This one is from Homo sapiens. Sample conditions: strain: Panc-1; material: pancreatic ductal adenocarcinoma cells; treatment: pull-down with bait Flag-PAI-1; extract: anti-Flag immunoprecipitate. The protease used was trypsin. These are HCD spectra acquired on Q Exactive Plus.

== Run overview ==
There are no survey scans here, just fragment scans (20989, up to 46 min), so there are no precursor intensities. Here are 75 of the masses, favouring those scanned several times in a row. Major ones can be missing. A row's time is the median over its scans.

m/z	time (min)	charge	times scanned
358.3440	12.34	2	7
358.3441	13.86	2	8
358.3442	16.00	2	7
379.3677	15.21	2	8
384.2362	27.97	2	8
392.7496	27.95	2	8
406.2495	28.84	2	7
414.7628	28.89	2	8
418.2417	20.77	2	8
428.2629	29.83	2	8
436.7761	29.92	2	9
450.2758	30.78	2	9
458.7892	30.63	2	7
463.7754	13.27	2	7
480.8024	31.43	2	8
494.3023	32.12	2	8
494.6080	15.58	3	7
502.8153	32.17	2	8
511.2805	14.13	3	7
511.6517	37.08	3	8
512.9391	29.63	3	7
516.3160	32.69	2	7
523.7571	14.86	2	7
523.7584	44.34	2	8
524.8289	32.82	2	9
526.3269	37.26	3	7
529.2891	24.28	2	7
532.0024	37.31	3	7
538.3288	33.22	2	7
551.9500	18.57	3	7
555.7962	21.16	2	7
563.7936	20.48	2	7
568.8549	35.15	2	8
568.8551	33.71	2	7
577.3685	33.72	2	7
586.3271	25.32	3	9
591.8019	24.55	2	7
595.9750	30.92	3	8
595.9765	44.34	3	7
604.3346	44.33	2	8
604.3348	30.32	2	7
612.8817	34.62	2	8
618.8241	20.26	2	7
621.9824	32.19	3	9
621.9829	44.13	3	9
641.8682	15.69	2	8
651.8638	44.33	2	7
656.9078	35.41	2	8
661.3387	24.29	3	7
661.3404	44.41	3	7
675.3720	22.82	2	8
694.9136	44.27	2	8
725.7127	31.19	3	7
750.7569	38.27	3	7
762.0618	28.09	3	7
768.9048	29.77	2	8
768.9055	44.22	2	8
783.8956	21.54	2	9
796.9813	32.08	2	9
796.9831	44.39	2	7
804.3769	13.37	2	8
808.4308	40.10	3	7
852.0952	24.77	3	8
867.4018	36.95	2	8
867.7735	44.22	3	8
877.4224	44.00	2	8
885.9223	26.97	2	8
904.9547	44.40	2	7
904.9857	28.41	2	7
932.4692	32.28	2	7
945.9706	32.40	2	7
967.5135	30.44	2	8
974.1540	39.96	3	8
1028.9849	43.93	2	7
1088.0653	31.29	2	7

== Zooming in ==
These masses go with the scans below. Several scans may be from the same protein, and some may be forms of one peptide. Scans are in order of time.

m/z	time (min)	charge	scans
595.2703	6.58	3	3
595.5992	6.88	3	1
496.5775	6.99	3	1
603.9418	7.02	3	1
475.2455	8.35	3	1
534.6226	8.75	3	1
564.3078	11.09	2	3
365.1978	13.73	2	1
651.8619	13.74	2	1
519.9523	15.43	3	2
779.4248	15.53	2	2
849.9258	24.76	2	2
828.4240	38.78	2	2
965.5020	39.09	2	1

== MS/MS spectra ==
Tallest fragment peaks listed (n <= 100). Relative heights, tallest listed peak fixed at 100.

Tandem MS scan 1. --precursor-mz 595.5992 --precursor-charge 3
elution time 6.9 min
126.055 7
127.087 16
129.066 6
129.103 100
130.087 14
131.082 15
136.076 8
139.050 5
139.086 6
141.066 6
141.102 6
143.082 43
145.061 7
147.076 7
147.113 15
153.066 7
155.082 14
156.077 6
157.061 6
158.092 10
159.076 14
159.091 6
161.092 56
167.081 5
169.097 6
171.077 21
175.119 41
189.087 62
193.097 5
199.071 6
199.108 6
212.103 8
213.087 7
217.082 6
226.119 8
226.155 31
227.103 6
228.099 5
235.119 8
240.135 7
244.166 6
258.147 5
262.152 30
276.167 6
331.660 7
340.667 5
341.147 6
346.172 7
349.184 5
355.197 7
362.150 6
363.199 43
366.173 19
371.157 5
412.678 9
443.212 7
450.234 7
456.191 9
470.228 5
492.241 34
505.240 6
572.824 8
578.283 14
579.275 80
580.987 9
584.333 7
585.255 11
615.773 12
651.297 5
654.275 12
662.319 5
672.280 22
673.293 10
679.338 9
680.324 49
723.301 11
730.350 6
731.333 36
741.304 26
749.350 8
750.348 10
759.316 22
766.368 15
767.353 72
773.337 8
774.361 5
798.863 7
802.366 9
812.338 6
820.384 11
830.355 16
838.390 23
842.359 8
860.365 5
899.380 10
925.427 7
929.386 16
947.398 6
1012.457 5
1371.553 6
Assignment: STPKEDDSSASTSQ(+0.98)STR, near certain
Fragment assignments:
ion	m/z
internal-SA-CO	131.08
internal-SA-H2O	141.07
y1-NH3	158.09
internal-SA	159.08
a2	161.09
b2-H2O	171.08
y1	175.12
b2	189.09
internal-SQ(+0.98)-H2O	199.07
b4-NH3++	199.11
internal-SQ(+0.98)	217.08
internal-PK	226.16
a3	258.15
y2	276.17
y6-H2O++	331.66
y6++	340.67
y3-NH3	346.17
internal-PKE	355.20
y3	363.20
internal-PKED	470.23
y4	492.24
y5	579.28
internal-PKEDD	585.26
y6-H2O	662.32
internal-PKEDDS	672.28
y6	680.32
y7-H2O	749.35
y7	767.35
b7	773.34
y15++	798.86
y8-H2O	820.38
y8	838.39
b8-H2O	842.36
b8	860.37
y9	925.43
b9-H2O	929.39
b9	947.40
y10	1012.46
y13	1371.55

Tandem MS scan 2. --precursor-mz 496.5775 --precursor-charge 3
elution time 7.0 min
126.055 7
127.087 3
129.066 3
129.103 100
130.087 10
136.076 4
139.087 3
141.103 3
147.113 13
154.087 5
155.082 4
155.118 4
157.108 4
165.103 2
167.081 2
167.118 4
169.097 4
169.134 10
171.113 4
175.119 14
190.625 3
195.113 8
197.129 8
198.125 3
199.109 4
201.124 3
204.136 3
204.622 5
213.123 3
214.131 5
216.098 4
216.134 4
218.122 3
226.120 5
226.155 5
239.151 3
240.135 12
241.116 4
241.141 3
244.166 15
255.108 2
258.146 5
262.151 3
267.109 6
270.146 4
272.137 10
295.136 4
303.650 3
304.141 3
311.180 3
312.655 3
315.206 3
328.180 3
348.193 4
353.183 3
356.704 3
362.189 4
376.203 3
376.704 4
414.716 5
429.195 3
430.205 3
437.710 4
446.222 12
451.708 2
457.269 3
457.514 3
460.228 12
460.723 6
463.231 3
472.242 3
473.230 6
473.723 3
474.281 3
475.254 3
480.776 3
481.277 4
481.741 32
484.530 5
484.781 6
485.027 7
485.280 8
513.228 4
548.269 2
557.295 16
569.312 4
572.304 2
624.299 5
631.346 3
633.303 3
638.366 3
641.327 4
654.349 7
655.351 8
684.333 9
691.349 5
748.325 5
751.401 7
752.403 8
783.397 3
Assignment: none found

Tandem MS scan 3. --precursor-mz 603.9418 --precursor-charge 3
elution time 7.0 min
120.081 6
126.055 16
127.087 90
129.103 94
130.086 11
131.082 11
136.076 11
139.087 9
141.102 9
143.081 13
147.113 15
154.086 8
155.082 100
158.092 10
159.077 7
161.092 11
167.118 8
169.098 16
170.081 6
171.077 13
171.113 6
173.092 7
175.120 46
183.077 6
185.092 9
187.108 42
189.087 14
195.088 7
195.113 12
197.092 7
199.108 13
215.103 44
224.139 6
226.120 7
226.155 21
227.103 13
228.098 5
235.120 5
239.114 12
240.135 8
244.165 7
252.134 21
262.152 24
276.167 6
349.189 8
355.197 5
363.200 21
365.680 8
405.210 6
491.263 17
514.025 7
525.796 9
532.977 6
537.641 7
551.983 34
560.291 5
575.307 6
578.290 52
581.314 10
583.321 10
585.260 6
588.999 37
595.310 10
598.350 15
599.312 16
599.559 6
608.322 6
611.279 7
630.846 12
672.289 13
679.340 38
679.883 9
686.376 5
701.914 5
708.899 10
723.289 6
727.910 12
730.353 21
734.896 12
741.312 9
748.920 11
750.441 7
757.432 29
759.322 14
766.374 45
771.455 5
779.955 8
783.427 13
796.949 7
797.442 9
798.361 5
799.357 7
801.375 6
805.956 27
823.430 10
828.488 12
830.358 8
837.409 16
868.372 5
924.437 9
Against scan 1, the neutral mass is about 25.03 Da heavier. Shared peaks include scan 1's y1, y2 and y3.
Assignment: (+26.02)-STPKEDDSSASTSQSTR, very likely
Fragment assignments:
ion	m/z
y1-NH3	158.09
y1	175.12
a2	187.11
b2-H2O	197.09
b2	215.10
y2	276.17
internal-PKE	355.20
y3	363.20
y4	491.26
y5	578.29
internal-PKEDDS	672.29
y6	679.34
b15-NH3++	759.32
y7	766.37
y15++	798.36
b7	799.36
y8	837.41
b8-H2O	868.37
y9	924.44

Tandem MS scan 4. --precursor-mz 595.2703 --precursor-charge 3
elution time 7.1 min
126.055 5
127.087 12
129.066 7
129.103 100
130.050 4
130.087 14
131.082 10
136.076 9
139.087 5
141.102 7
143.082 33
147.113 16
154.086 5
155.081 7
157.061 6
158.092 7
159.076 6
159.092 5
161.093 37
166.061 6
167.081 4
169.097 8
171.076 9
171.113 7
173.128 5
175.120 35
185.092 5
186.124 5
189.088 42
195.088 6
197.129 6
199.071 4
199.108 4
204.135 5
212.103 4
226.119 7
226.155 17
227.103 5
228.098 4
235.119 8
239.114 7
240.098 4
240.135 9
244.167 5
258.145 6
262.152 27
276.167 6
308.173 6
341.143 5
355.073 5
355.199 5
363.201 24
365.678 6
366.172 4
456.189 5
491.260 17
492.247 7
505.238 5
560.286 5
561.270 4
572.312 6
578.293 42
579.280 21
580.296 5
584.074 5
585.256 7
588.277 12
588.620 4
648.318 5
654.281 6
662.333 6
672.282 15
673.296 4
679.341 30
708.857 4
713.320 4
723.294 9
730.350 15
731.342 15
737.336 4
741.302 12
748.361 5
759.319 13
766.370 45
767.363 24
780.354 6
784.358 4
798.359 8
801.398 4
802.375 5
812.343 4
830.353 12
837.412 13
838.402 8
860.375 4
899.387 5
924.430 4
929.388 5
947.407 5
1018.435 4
Relative to scan 1, the neutral mass is about 0.99 Da lighter. Recurring here: scan 1's b2, b8, b9, y1, y2 and y3. Shifted by that mass: scan 1's y4 to 491.26, y5 to 578.29, y6 to 679.34, y7 to 766.37, y8 to 837.41.
Assignment: STPKEDDSSASTSQSTR, near certain
Fragment assignments:
ion	m/z
y1-NH3	158.09
a2	161.09
b2-H2O	171.08
y1	175.12
b2	189.09
b4-NH3++	199.11
a3	258.15
y2	276.17
internal-PKE	355.20
y3	363.20
y4	491.26
y5-H2O	560.29
y5-NH3	561.27
y5	578.29
internal-PKEDD	585.26
internal-PKEDDS	672.28
y6	679.34
y7-H2O	748.36
y7	766.37
y15++	798.36
y8	837.41
b8	860.38
b9-H2O	929.39
b9	947.41
b10	1018.44

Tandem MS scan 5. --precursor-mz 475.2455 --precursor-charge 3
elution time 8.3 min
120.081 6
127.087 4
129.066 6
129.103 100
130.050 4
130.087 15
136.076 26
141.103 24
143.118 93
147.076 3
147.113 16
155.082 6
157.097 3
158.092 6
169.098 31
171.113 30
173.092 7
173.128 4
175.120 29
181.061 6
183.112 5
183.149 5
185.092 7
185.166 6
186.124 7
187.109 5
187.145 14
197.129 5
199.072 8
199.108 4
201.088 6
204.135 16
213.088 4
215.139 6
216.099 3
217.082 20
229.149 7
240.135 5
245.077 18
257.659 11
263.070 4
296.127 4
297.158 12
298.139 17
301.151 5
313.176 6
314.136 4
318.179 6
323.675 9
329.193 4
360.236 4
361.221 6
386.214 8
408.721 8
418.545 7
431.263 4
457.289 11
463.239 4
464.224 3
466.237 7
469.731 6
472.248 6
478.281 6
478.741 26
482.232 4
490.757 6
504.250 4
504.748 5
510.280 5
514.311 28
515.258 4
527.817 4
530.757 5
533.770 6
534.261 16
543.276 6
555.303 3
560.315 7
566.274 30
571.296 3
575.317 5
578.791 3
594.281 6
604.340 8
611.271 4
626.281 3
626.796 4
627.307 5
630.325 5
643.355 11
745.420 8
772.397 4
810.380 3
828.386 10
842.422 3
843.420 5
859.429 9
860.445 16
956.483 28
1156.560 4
Assignment: VAPAQ(+0.98)PSEEGPGRK, near certain
Fragment assignments:
ion	m/z
y1-H2O	129.10
y1-NH3	130.09
a2	143.12
y1	147.11
b2	171.11
y4++	229.15
internal-APA	240.14
y5++	257.66
internal-Q(+0.98)PS-H2O	296.13
internal-PAQ(+0.98)	298.14
y6-H2O++	313.18
internal-Q(+0.98)PS	314.14
y3	360.24
y12+++	418.55
y4	457.29
y9++	478.74
y5	514.31
y10-H2O++	534.26
y11++	578.79
internal-PAQ(+0.98)PSE	611.27
y12++	627.31
y6	643.36
y7	772.40
y8	859.43
y9	956.48
y11	1156.56

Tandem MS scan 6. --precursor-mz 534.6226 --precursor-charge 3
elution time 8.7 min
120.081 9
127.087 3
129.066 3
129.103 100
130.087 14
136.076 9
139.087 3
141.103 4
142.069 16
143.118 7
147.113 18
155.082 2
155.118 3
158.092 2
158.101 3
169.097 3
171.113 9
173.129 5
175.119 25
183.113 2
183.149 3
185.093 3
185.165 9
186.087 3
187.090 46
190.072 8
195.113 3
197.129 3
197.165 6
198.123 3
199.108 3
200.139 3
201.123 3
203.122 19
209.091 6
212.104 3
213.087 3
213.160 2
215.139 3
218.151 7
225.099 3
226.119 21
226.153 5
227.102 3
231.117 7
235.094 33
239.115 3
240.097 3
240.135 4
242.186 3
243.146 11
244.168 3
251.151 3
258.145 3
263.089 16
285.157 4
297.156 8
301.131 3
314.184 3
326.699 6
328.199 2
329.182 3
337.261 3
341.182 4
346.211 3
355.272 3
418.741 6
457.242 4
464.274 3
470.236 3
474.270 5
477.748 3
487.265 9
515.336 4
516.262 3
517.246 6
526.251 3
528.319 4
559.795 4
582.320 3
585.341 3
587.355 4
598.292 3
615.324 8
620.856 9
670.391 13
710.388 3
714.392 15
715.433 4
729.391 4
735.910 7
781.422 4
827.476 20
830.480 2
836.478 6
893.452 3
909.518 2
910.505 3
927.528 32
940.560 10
Assignment: MMVANKPDKIQQAK, near certain
Fragment assignments:
ion	m/z
y1-H2O	129.10
y1-NH3	130.09
y1	147.11
y2-H2O	200.14
y2-NH3	201.12
y2	218.15
a2	235.09
b2	263.09
internal-VAN	285.16
internal-ANK	314.18
y3-H2O	328.20
y3-NH3	329.18
internal-KPD	341.18
y3	346.21
y4-NH3	457.24
y8++	464.27
y4	474.27
y9++	528.32
y10++	585.34
y5	587.36
y11++	620.86
y12++	670.39
internal-PDKIQQ	710.39
y13++	735.91
y7	830.48
y8-H2O	909.52
y8-NH3	910.51
y8	927.53
Another precursor seems to contribute: KLIVQPNTR (2+, m/z 534.83): y1 175.12, b2 242.19, b3 355.27, y4 487.27, y5 615.32, y6 714.39, y7 827.48, y8 940.56

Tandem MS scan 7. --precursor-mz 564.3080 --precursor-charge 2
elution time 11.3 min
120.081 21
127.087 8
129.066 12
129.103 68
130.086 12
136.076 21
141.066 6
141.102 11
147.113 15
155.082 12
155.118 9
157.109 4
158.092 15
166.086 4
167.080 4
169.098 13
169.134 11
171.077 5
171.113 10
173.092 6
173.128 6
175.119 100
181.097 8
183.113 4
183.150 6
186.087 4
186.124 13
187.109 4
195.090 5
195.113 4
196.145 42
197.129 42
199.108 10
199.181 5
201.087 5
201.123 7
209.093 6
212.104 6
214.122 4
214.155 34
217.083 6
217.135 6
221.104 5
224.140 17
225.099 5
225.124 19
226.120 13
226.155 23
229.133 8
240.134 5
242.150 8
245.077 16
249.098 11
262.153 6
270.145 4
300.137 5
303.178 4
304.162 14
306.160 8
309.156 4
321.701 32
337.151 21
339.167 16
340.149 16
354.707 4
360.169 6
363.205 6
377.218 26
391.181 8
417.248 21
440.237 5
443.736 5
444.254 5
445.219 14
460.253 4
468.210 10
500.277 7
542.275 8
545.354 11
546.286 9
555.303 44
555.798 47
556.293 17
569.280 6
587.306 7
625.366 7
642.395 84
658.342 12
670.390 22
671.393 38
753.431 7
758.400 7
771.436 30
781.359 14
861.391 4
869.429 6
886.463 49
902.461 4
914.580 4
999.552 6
Assignment: QLDEPKLER, near certain
Fragment assignments:
ion	m/z
y1-H2O	157.11
y1-NH3	158.09
y1	175.12
a2	214.16
internal-DE-CO	217.08
b2-H2O	224.14
b2-NH3	225.12
internal-PK	226.16
b2	242.15
internal-DE	245.08
y2	304.16
y5++	321.70
b3-H2O	339.17
b3-NH3	340.15
y6-H2O++	377.22
y3	417.25
y7++	443.74
b4-H2O	468.21
y8++	500.28
p-H2O++	555.30
p-NH3++	555.80
y5-NH3	625.37
y5	642.40
y6-H2O	753.43
y6	771.44
y7-NH3	869.43
y7	886.46
y8	999.55

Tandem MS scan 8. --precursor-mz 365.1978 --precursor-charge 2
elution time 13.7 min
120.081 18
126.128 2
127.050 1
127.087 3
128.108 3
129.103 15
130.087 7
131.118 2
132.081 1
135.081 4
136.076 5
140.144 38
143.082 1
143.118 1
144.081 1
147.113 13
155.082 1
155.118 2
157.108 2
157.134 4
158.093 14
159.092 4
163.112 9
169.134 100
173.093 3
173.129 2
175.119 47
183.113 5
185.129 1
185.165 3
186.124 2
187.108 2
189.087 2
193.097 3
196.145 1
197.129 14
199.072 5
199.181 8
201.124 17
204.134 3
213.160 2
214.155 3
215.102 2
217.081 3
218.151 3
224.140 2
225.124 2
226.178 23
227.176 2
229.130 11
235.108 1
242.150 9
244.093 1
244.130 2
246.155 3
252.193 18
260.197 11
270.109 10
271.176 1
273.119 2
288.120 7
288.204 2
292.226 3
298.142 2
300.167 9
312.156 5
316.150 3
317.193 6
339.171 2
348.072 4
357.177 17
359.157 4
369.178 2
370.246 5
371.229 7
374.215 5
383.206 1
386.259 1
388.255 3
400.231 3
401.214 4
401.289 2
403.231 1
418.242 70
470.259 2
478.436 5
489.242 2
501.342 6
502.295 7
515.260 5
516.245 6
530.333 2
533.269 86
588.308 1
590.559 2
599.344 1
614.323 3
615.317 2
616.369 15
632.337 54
Assignment: PVDTAAR, near certain
Fragment assignments:
ion	m/z
internal-AA	143.08
internal-TA-H2O	155.08
y1-H2O	157.11
y1-NH3	158.09
a2	169.13
internal-TA	173.09
y1	175.12
internal-VD-CO	187.11
internal-DT-CO	189.09
b2	197.13
internal-DT-H2O	199.07
internal-VD	215.10
internal-DT	217.08
y2-NH3	229.13
internal-TAA	244.13
y2	246.16
internal-DTA-H2O	270.11
internal-DTA	288.12
internal-VDT-H2O	298.14
y3-NH3	300.17
b3	312.16
internal-VDT	316.15
y3	317.19
internal-DTAA	359.16
y4-H2O	400.23
y4-NH3	401.21
y4	418.24
y5-H2O	515.26
y5-NH3	516.25
y5	533.27
y6-H2O	614.32
y6-NH3	615.32
y6	632.34

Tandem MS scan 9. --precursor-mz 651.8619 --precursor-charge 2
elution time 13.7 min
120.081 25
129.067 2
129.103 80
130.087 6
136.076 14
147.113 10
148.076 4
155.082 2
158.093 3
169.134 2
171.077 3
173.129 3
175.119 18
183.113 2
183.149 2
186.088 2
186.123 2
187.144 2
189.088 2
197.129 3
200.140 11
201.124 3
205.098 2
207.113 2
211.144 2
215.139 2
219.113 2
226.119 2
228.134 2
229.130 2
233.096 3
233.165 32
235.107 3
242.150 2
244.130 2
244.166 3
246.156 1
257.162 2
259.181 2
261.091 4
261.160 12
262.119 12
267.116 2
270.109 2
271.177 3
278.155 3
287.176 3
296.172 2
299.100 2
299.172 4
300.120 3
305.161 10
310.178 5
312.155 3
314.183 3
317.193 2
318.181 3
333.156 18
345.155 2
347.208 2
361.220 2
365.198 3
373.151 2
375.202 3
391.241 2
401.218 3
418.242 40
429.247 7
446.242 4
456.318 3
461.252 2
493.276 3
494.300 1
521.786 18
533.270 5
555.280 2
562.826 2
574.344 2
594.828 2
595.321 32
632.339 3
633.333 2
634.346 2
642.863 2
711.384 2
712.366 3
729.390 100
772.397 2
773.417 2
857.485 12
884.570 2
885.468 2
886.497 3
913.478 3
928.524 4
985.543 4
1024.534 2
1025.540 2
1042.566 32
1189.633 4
Relative to scan 8, the neutral mass is about 573.33 Da heavier. Recurring here: that scan's y1, y2, y3, y4, y5 and y6.
Assignment: IFGGAKPVDTAAR, near certain
Fragment assignments:
ion	m/z
imm F	120.08
internal-GA	129.07
y1-NH3	158.09
internal-PV-CO	169.13
y1	175.12
internal-GGA	186.09
internal-PV	197.13
internal-AK	200.14
internal-FG	205.10
internal-TAA-H2O	226.12
y2-NH3	229.13
a2	233.17
internal-TAA	244.13
y2	246.16
internal-GAK	257.16
b2	261.16
internal-FGG	262.12
internal-PVD	312.16
internal-GGAK	314.18
y3	317.19
b3	318.18
internal-FGGA	333.16
a4	347.21
y7++	365.20
b4	375.20
y4-NH3	401.22
y4	418.24
y8++	429.25
b5	446.24
y10++	493.28
y11++	521.79
y5	533.27
internal-PVDTAA	555.28
y12++	595.32
y6	632.34
p-H2O++	642.86
y7-H2O	711.38
y7-NH3	712.37
y7	729.39
y8	857.49
y9	928.52
y10	985.54
y11-NH3	1025.54
y11	1042.57
y12	1189.63

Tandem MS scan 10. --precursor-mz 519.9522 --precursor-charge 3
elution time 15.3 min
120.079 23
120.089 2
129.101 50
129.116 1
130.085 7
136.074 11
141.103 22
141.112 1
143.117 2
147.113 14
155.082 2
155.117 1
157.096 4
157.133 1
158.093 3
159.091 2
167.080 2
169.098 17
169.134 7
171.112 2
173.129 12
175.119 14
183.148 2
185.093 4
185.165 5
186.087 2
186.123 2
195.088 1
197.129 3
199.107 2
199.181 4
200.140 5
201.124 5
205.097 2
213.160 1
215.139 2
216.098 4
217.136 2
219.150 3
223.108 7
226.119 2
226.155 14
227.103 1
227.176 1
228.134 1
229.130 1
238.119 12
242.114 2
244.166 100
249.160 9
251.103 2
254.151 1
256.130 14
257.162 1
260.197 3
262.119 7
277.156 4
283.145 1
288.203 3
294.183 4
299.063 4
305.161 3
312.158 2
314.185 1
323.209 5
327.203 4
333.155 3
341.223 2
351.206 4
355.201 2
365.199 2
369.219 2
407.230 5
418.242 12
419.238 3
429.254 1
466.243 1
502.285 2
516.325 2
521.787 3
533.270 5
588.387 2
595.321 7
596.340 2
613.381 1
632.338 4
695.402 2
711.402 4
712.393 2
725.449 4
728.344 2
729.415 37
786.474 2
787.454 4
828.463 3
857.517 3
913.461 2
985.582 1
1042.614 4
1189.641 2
Compared with scan 9, this peptide measures about 255.13 Da heavier. Shared peaks include that scan's y1, y4, y5, y6, y7++, y11++, y12 and y12++.
Assignment: (+26.02)-AASIFGGAKPVDTAAR, very likely
Fragment assignments:
ion	m/z
imm F	120.08
a2	141.10
y1-NH3	158.09
b2	169.10
y1	175.12
internal-GGA	186.09
a3	228.13
y2-NH3	229.13
b3-H2O	238.12
b3	256.13
internal-GAK	257.16
internal-FGG	262.12
internal-PVD	312.16
internal-GGAK	314.19
internal-FGGA	333.16
b4-H2O	351.21
y7++	365.20
b4	369.22
y4	418.24
y11++	521.79
y5	533.27
y12++	595.32
y6	632.34
y12	1189.64

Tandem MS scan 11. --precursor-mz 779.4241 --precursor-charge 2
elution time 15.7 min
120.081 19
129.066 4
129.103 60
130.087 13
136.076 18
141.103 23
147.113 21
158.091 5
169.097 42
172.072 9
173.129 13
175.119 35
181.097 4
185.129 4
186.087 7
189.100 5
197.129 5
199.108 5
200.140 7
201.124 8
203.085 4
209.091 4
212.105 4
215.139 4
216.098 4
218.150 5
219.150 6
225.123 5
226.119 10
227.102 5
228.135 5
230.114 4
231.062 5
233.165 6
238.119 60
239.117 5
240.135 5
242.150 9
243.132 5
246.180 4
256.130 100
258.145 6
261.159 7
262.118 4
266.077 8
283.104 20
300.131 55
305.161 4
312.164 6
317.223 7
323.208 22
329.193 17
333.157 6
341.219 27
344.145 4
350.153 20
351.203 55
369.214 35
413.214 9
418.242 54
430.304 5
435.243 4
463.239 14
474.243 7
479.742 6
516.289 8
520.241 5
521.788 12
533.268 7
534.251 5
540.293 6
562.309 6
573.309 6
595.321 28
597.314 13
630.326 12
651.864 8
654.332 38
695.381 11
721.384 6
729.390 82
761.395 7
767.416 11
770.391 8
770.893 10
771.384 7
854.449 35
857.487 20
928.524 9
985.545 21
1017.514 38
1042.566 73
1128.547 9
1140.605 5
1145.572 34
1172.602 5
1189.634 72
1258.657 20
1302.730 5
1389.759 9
Same neutral mass as scan 10, in a different charge state and at about the same time. Shared peaks include scan 10's b3, b4, y1, y4, y5, y11++, y12 and y12++.
Assignment: (+26.02)-AASIFGGAKPVDTAAR, very likely
Fragment assignments:
ion	m/z
imm F	120.08
internal-GA	129.07
a2	141.10
y1-NH3	158.09
b2	169.10
internal-SI-CO	173.13
y1	175.12
internal-GGA	186.09
internal-PV	197.13
internal-AK	200.14
internal-SI	201.12
a3	228.14
internal-IF-CO	233.17
b3-H2O	238.12
b3	256.13
internal-IF	261.16
internal-FGG	262.12
internal-FGGA	333.16
a4	341.22
b4-H2O	351.20
b4	369.21
y4	418.24
y11++	521.79
y5	533.27
b6	573.31
y12++	595.32
b7	630.33
y13++	651.86
y14++	695.38
y7	729.39
y8	857.49
y9	928.52
y10	985.55
y11	1042.57
b12	1140.61
y12-NH3	1172.60
y12	1189.63
y13	1302.73
y14	1389.76

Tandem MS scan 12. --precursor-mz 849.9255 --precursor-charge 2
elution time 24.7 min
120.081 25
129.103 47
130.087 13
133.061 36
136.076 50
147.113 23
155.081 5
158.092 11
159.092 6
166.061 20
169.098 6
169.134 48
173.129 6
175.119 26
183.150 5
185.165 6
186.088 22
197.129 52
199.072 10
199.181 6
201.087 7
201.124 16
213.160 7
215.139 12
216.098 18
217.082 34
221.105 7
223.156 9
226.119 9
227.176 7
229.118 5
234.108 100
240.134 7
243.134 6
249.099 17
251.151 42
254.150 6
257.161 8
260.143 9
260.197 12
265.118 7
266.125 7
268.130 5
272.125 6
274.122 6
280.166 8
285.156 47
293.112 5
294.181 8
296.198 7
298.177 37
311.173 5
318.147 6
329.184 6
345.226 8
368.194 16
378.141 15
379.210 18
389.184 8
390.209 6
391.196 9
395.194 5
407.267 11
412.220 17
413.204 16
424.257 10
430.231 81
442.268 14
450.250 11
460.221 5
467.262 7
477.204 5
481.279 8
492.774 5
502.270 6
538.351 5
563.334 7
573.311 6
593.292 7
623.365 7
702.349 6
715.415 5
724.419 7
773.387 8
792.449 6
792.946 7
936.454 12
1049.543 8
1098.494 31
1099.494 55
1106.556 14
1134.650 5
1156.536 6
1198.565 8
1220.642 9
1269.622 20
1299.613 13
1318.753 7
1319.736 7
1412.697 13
Assignment: MKEIAEAYLGYPVTN, near certain
Fragment assignments:
ion	m/z
y1	133.06
imm Y	136.08
y2-H2O	216.10
y2-NH3	217.08
y2	234.11
b2	260.14
internal-AEA	272.13
internal-PVT-H2O	280.17
internal-PVT	298.18
internal-GYP	318.15
b3	389.18
y4-H2O	412.22
y4-NH3	413.20
y4	430.23
internal-KEIA	442.27
b8-NH3++	460.22
b4	502.27
b5	573.31
y5	593.29
b6	702.35
b7	773.39
b8	936.45
b9	1049.54
b10	1106.56
b11	1269.62

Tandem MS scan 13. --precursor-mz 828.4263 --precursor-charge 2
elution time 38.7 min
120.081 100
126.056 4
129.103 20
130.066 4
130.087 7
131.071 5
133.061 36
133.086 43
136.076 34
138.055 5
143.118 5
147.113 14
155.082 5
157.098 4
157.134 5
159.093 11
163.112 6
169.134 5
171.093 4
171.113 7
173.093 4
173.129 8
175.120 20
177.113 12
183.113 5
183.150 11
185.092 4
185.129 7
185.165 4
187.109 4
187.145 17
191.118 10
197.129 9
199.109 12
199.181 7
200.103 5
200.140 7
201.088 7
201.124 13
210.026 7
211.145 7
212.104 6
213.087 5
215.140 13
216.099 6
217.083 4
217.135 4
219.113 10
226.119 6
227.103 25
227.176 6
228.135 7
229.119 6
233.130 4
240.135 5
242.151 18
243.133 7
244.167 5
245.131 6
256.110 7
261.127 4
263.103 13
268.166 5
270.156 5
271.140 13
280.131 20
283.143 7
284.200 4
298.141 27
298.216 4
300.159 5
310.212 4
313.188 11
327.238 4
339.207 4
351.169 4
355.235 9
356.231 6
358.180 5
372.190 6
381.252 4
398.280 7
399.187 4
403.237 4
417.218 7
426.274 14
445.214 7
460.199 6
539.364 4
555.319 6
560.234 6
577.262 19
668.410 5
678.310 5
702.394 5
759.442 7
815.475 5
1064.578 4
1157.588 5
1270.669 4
Assignment: AGLLALEFYTPEAFN, very likely
Fragment assignments:
ion	m/z
imm F	120.08
y1	133.06
imm Y	136.08
b3	242.15
y2-NH3	263.10
y2	280.13
internal-GLL	284.20
internal-PEA	298.14
internal-LLA	298.22
a4	327.24
y3	351.17
b4	355.24
a5	398.28
internal-TPEA	399.19
b5	426.27
b6	539.36
y5-NH3	560.23
y5	577.26
b7	668.41
y6	678.31
b8	815.48

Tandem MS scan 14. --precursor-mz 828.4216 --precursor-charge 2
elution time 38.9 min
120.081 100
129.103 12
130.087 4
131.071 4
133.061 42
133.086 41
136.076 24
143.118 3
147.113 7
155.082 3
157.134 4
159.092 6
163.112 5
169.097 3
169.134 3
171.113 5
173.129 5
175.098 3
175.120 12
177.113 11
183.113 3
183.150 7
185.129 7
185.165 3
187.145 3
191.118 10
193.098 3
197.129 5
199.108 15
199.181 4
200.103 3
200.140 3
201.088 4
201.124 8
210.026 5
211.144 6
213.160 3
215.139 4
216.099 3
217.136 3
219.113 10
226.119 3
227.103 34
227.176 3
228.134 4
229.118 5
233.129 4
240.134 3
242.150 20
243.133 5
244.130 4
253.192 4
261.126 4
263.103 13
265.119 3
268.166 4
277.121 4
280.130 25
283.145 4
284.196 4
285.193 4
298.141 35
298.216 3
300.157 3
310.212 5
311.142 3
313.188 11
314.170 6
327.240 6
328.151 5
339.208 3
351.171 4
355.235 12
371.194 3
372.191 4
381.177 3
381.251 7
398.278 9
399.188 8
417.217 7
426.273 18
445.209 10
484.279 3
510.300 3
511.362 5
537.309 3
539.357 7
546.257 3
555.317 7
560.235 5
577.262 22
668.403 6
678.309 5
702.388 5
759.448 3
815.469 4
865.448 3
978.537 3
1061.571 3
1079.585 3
The same precursor as scan 13 and at about the same time. The peaks in common include scan 13's b6, b7, b8, y1, y2, y3, y5 and y6.
Assignment: AGLLALEFYTPEAFN, near certain
Fragment assignments:
ion	m/z
imm F	120.08
y1	133.06
imm Y	136.08
b3	242.15
y2-NH3	263.10
y2	280.13
internal-GLL	284.20
internal-PEA	298.14
internal-LLA	298.22
internal-ALE	314.17
a4	327.24
internal-TPE	328.15
y3	351.17
b4	355.24
a5	398.28
internal-TPEA	399.19
b5	426.27
internal-PEAF	445.21
a6	511.36
b6	539.36
y5-NH3	560.24
y5	577.26
b7	668.40
y6	678.31
b8	815.47
b9	978.54
b10-H2O	1061.57
b10	1079.59

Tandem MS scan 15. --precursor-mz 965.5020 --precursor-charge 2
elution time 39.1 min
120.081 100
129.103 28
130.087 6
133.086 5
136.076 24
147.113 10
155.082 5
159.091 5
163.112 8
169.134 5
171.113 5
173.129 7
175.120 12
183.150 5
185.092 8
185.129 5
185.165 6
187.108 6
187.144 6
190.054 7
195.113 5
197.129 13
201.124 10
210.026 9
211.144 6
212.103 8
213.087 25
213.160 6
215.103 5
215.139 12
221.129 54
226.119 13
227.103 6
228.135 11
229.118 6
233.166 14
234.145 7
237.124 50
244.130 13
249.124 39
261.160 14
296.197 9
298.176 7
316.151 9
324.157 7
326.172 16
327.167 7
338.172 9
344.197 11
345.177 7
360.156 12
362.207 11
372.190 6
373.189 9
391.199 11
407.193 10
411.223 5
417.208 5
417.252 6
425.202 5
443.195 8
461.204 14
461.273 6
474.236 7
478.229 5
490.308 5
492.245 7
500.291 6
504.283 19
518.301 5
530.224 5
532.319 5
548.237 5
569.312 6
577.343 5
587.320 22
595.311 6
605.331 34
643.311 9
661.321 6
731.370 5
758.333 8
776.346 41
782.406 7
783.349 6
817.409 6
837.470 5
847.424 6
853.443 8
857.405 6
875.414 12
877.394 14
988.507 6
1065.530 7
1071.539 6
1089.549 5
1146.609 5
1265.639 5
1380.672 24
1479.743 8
Assignment: DKFLTPDFTSLDVLTFA, near certain
Fragment assignments:
ion	m/z
imm F	120.08
b2-H2O	226.12
b2-NH3	227.10
y2	237.12
b2	244.13
internal-SLD	316.15
y3	338.17
internal-FLT-H2O	344.20
internal-PDF	360.16
internal-FLT	362.21
b3-H2O	373.19
b3	391.20
internal-TPDF	461.20
b4	504.28
y5-H2O	532.32
internal-PDFTS	548.24
b5-H2O	587.32
b5	605.33
internal-PDFTSL	661.32
b13-H2O++	731.37
b7	817.41
b9	1065.53
b11	1265.64
b12	1380.67
b13	1479.74

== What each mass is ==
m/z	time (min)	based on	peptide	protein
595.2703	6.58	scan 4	STPKEDDSSASTSQSTR	EIF4B
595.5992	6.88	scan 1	STPKEDDSSASTSQ(+0.98)STR	EIF4B
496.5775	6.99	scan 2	unknown	-
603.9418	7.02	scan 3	(+26.02)-STPKEDDSSASTSQSTR	EIF4B
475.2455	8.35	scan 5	VAPAQ(+0.98)PSEEGPGRK	EIF4B
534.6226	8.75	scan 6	MMVANKPDKIQQAK	SNX2
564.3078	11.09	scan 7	QLDEPKLER	EIF4B
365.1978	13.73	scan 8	PVDTAAR	EIF4B
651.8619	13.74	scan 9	IFGGAKPVDTAAR	EIF4B
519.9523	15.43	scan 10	(+26.02)-AASIFGGAKPVDTAAR	EIF4B
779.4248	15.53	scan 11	(+26.02)-AASIFGGAKPVDTAAR	EIF4B
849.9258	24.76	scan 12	MKEIAEAYLGYPVTN	HSPA1A
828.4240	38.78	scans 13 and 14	AGLLALEFYTPEAFN	DPP3
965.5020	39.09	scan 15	DKFLTPDFTSLDVLTFA	DPP3

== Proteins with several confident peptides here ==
- Scans 1, 3, 4, 5, 7, 8, 9, 10 and 11: 6 peptides of Eukaryotic translation initiation factor 4B (EIF4B, P23588). These scans cover residues 340-372, 390-398 and 512-525 of its 611 residues.
- Scans 13, 14 and 15: 2 peptides of Dipeptidyl peptidase 3 (DPP3, Q9NY33). These scans cover residues 366-382 and 549-563 of its 737 residues.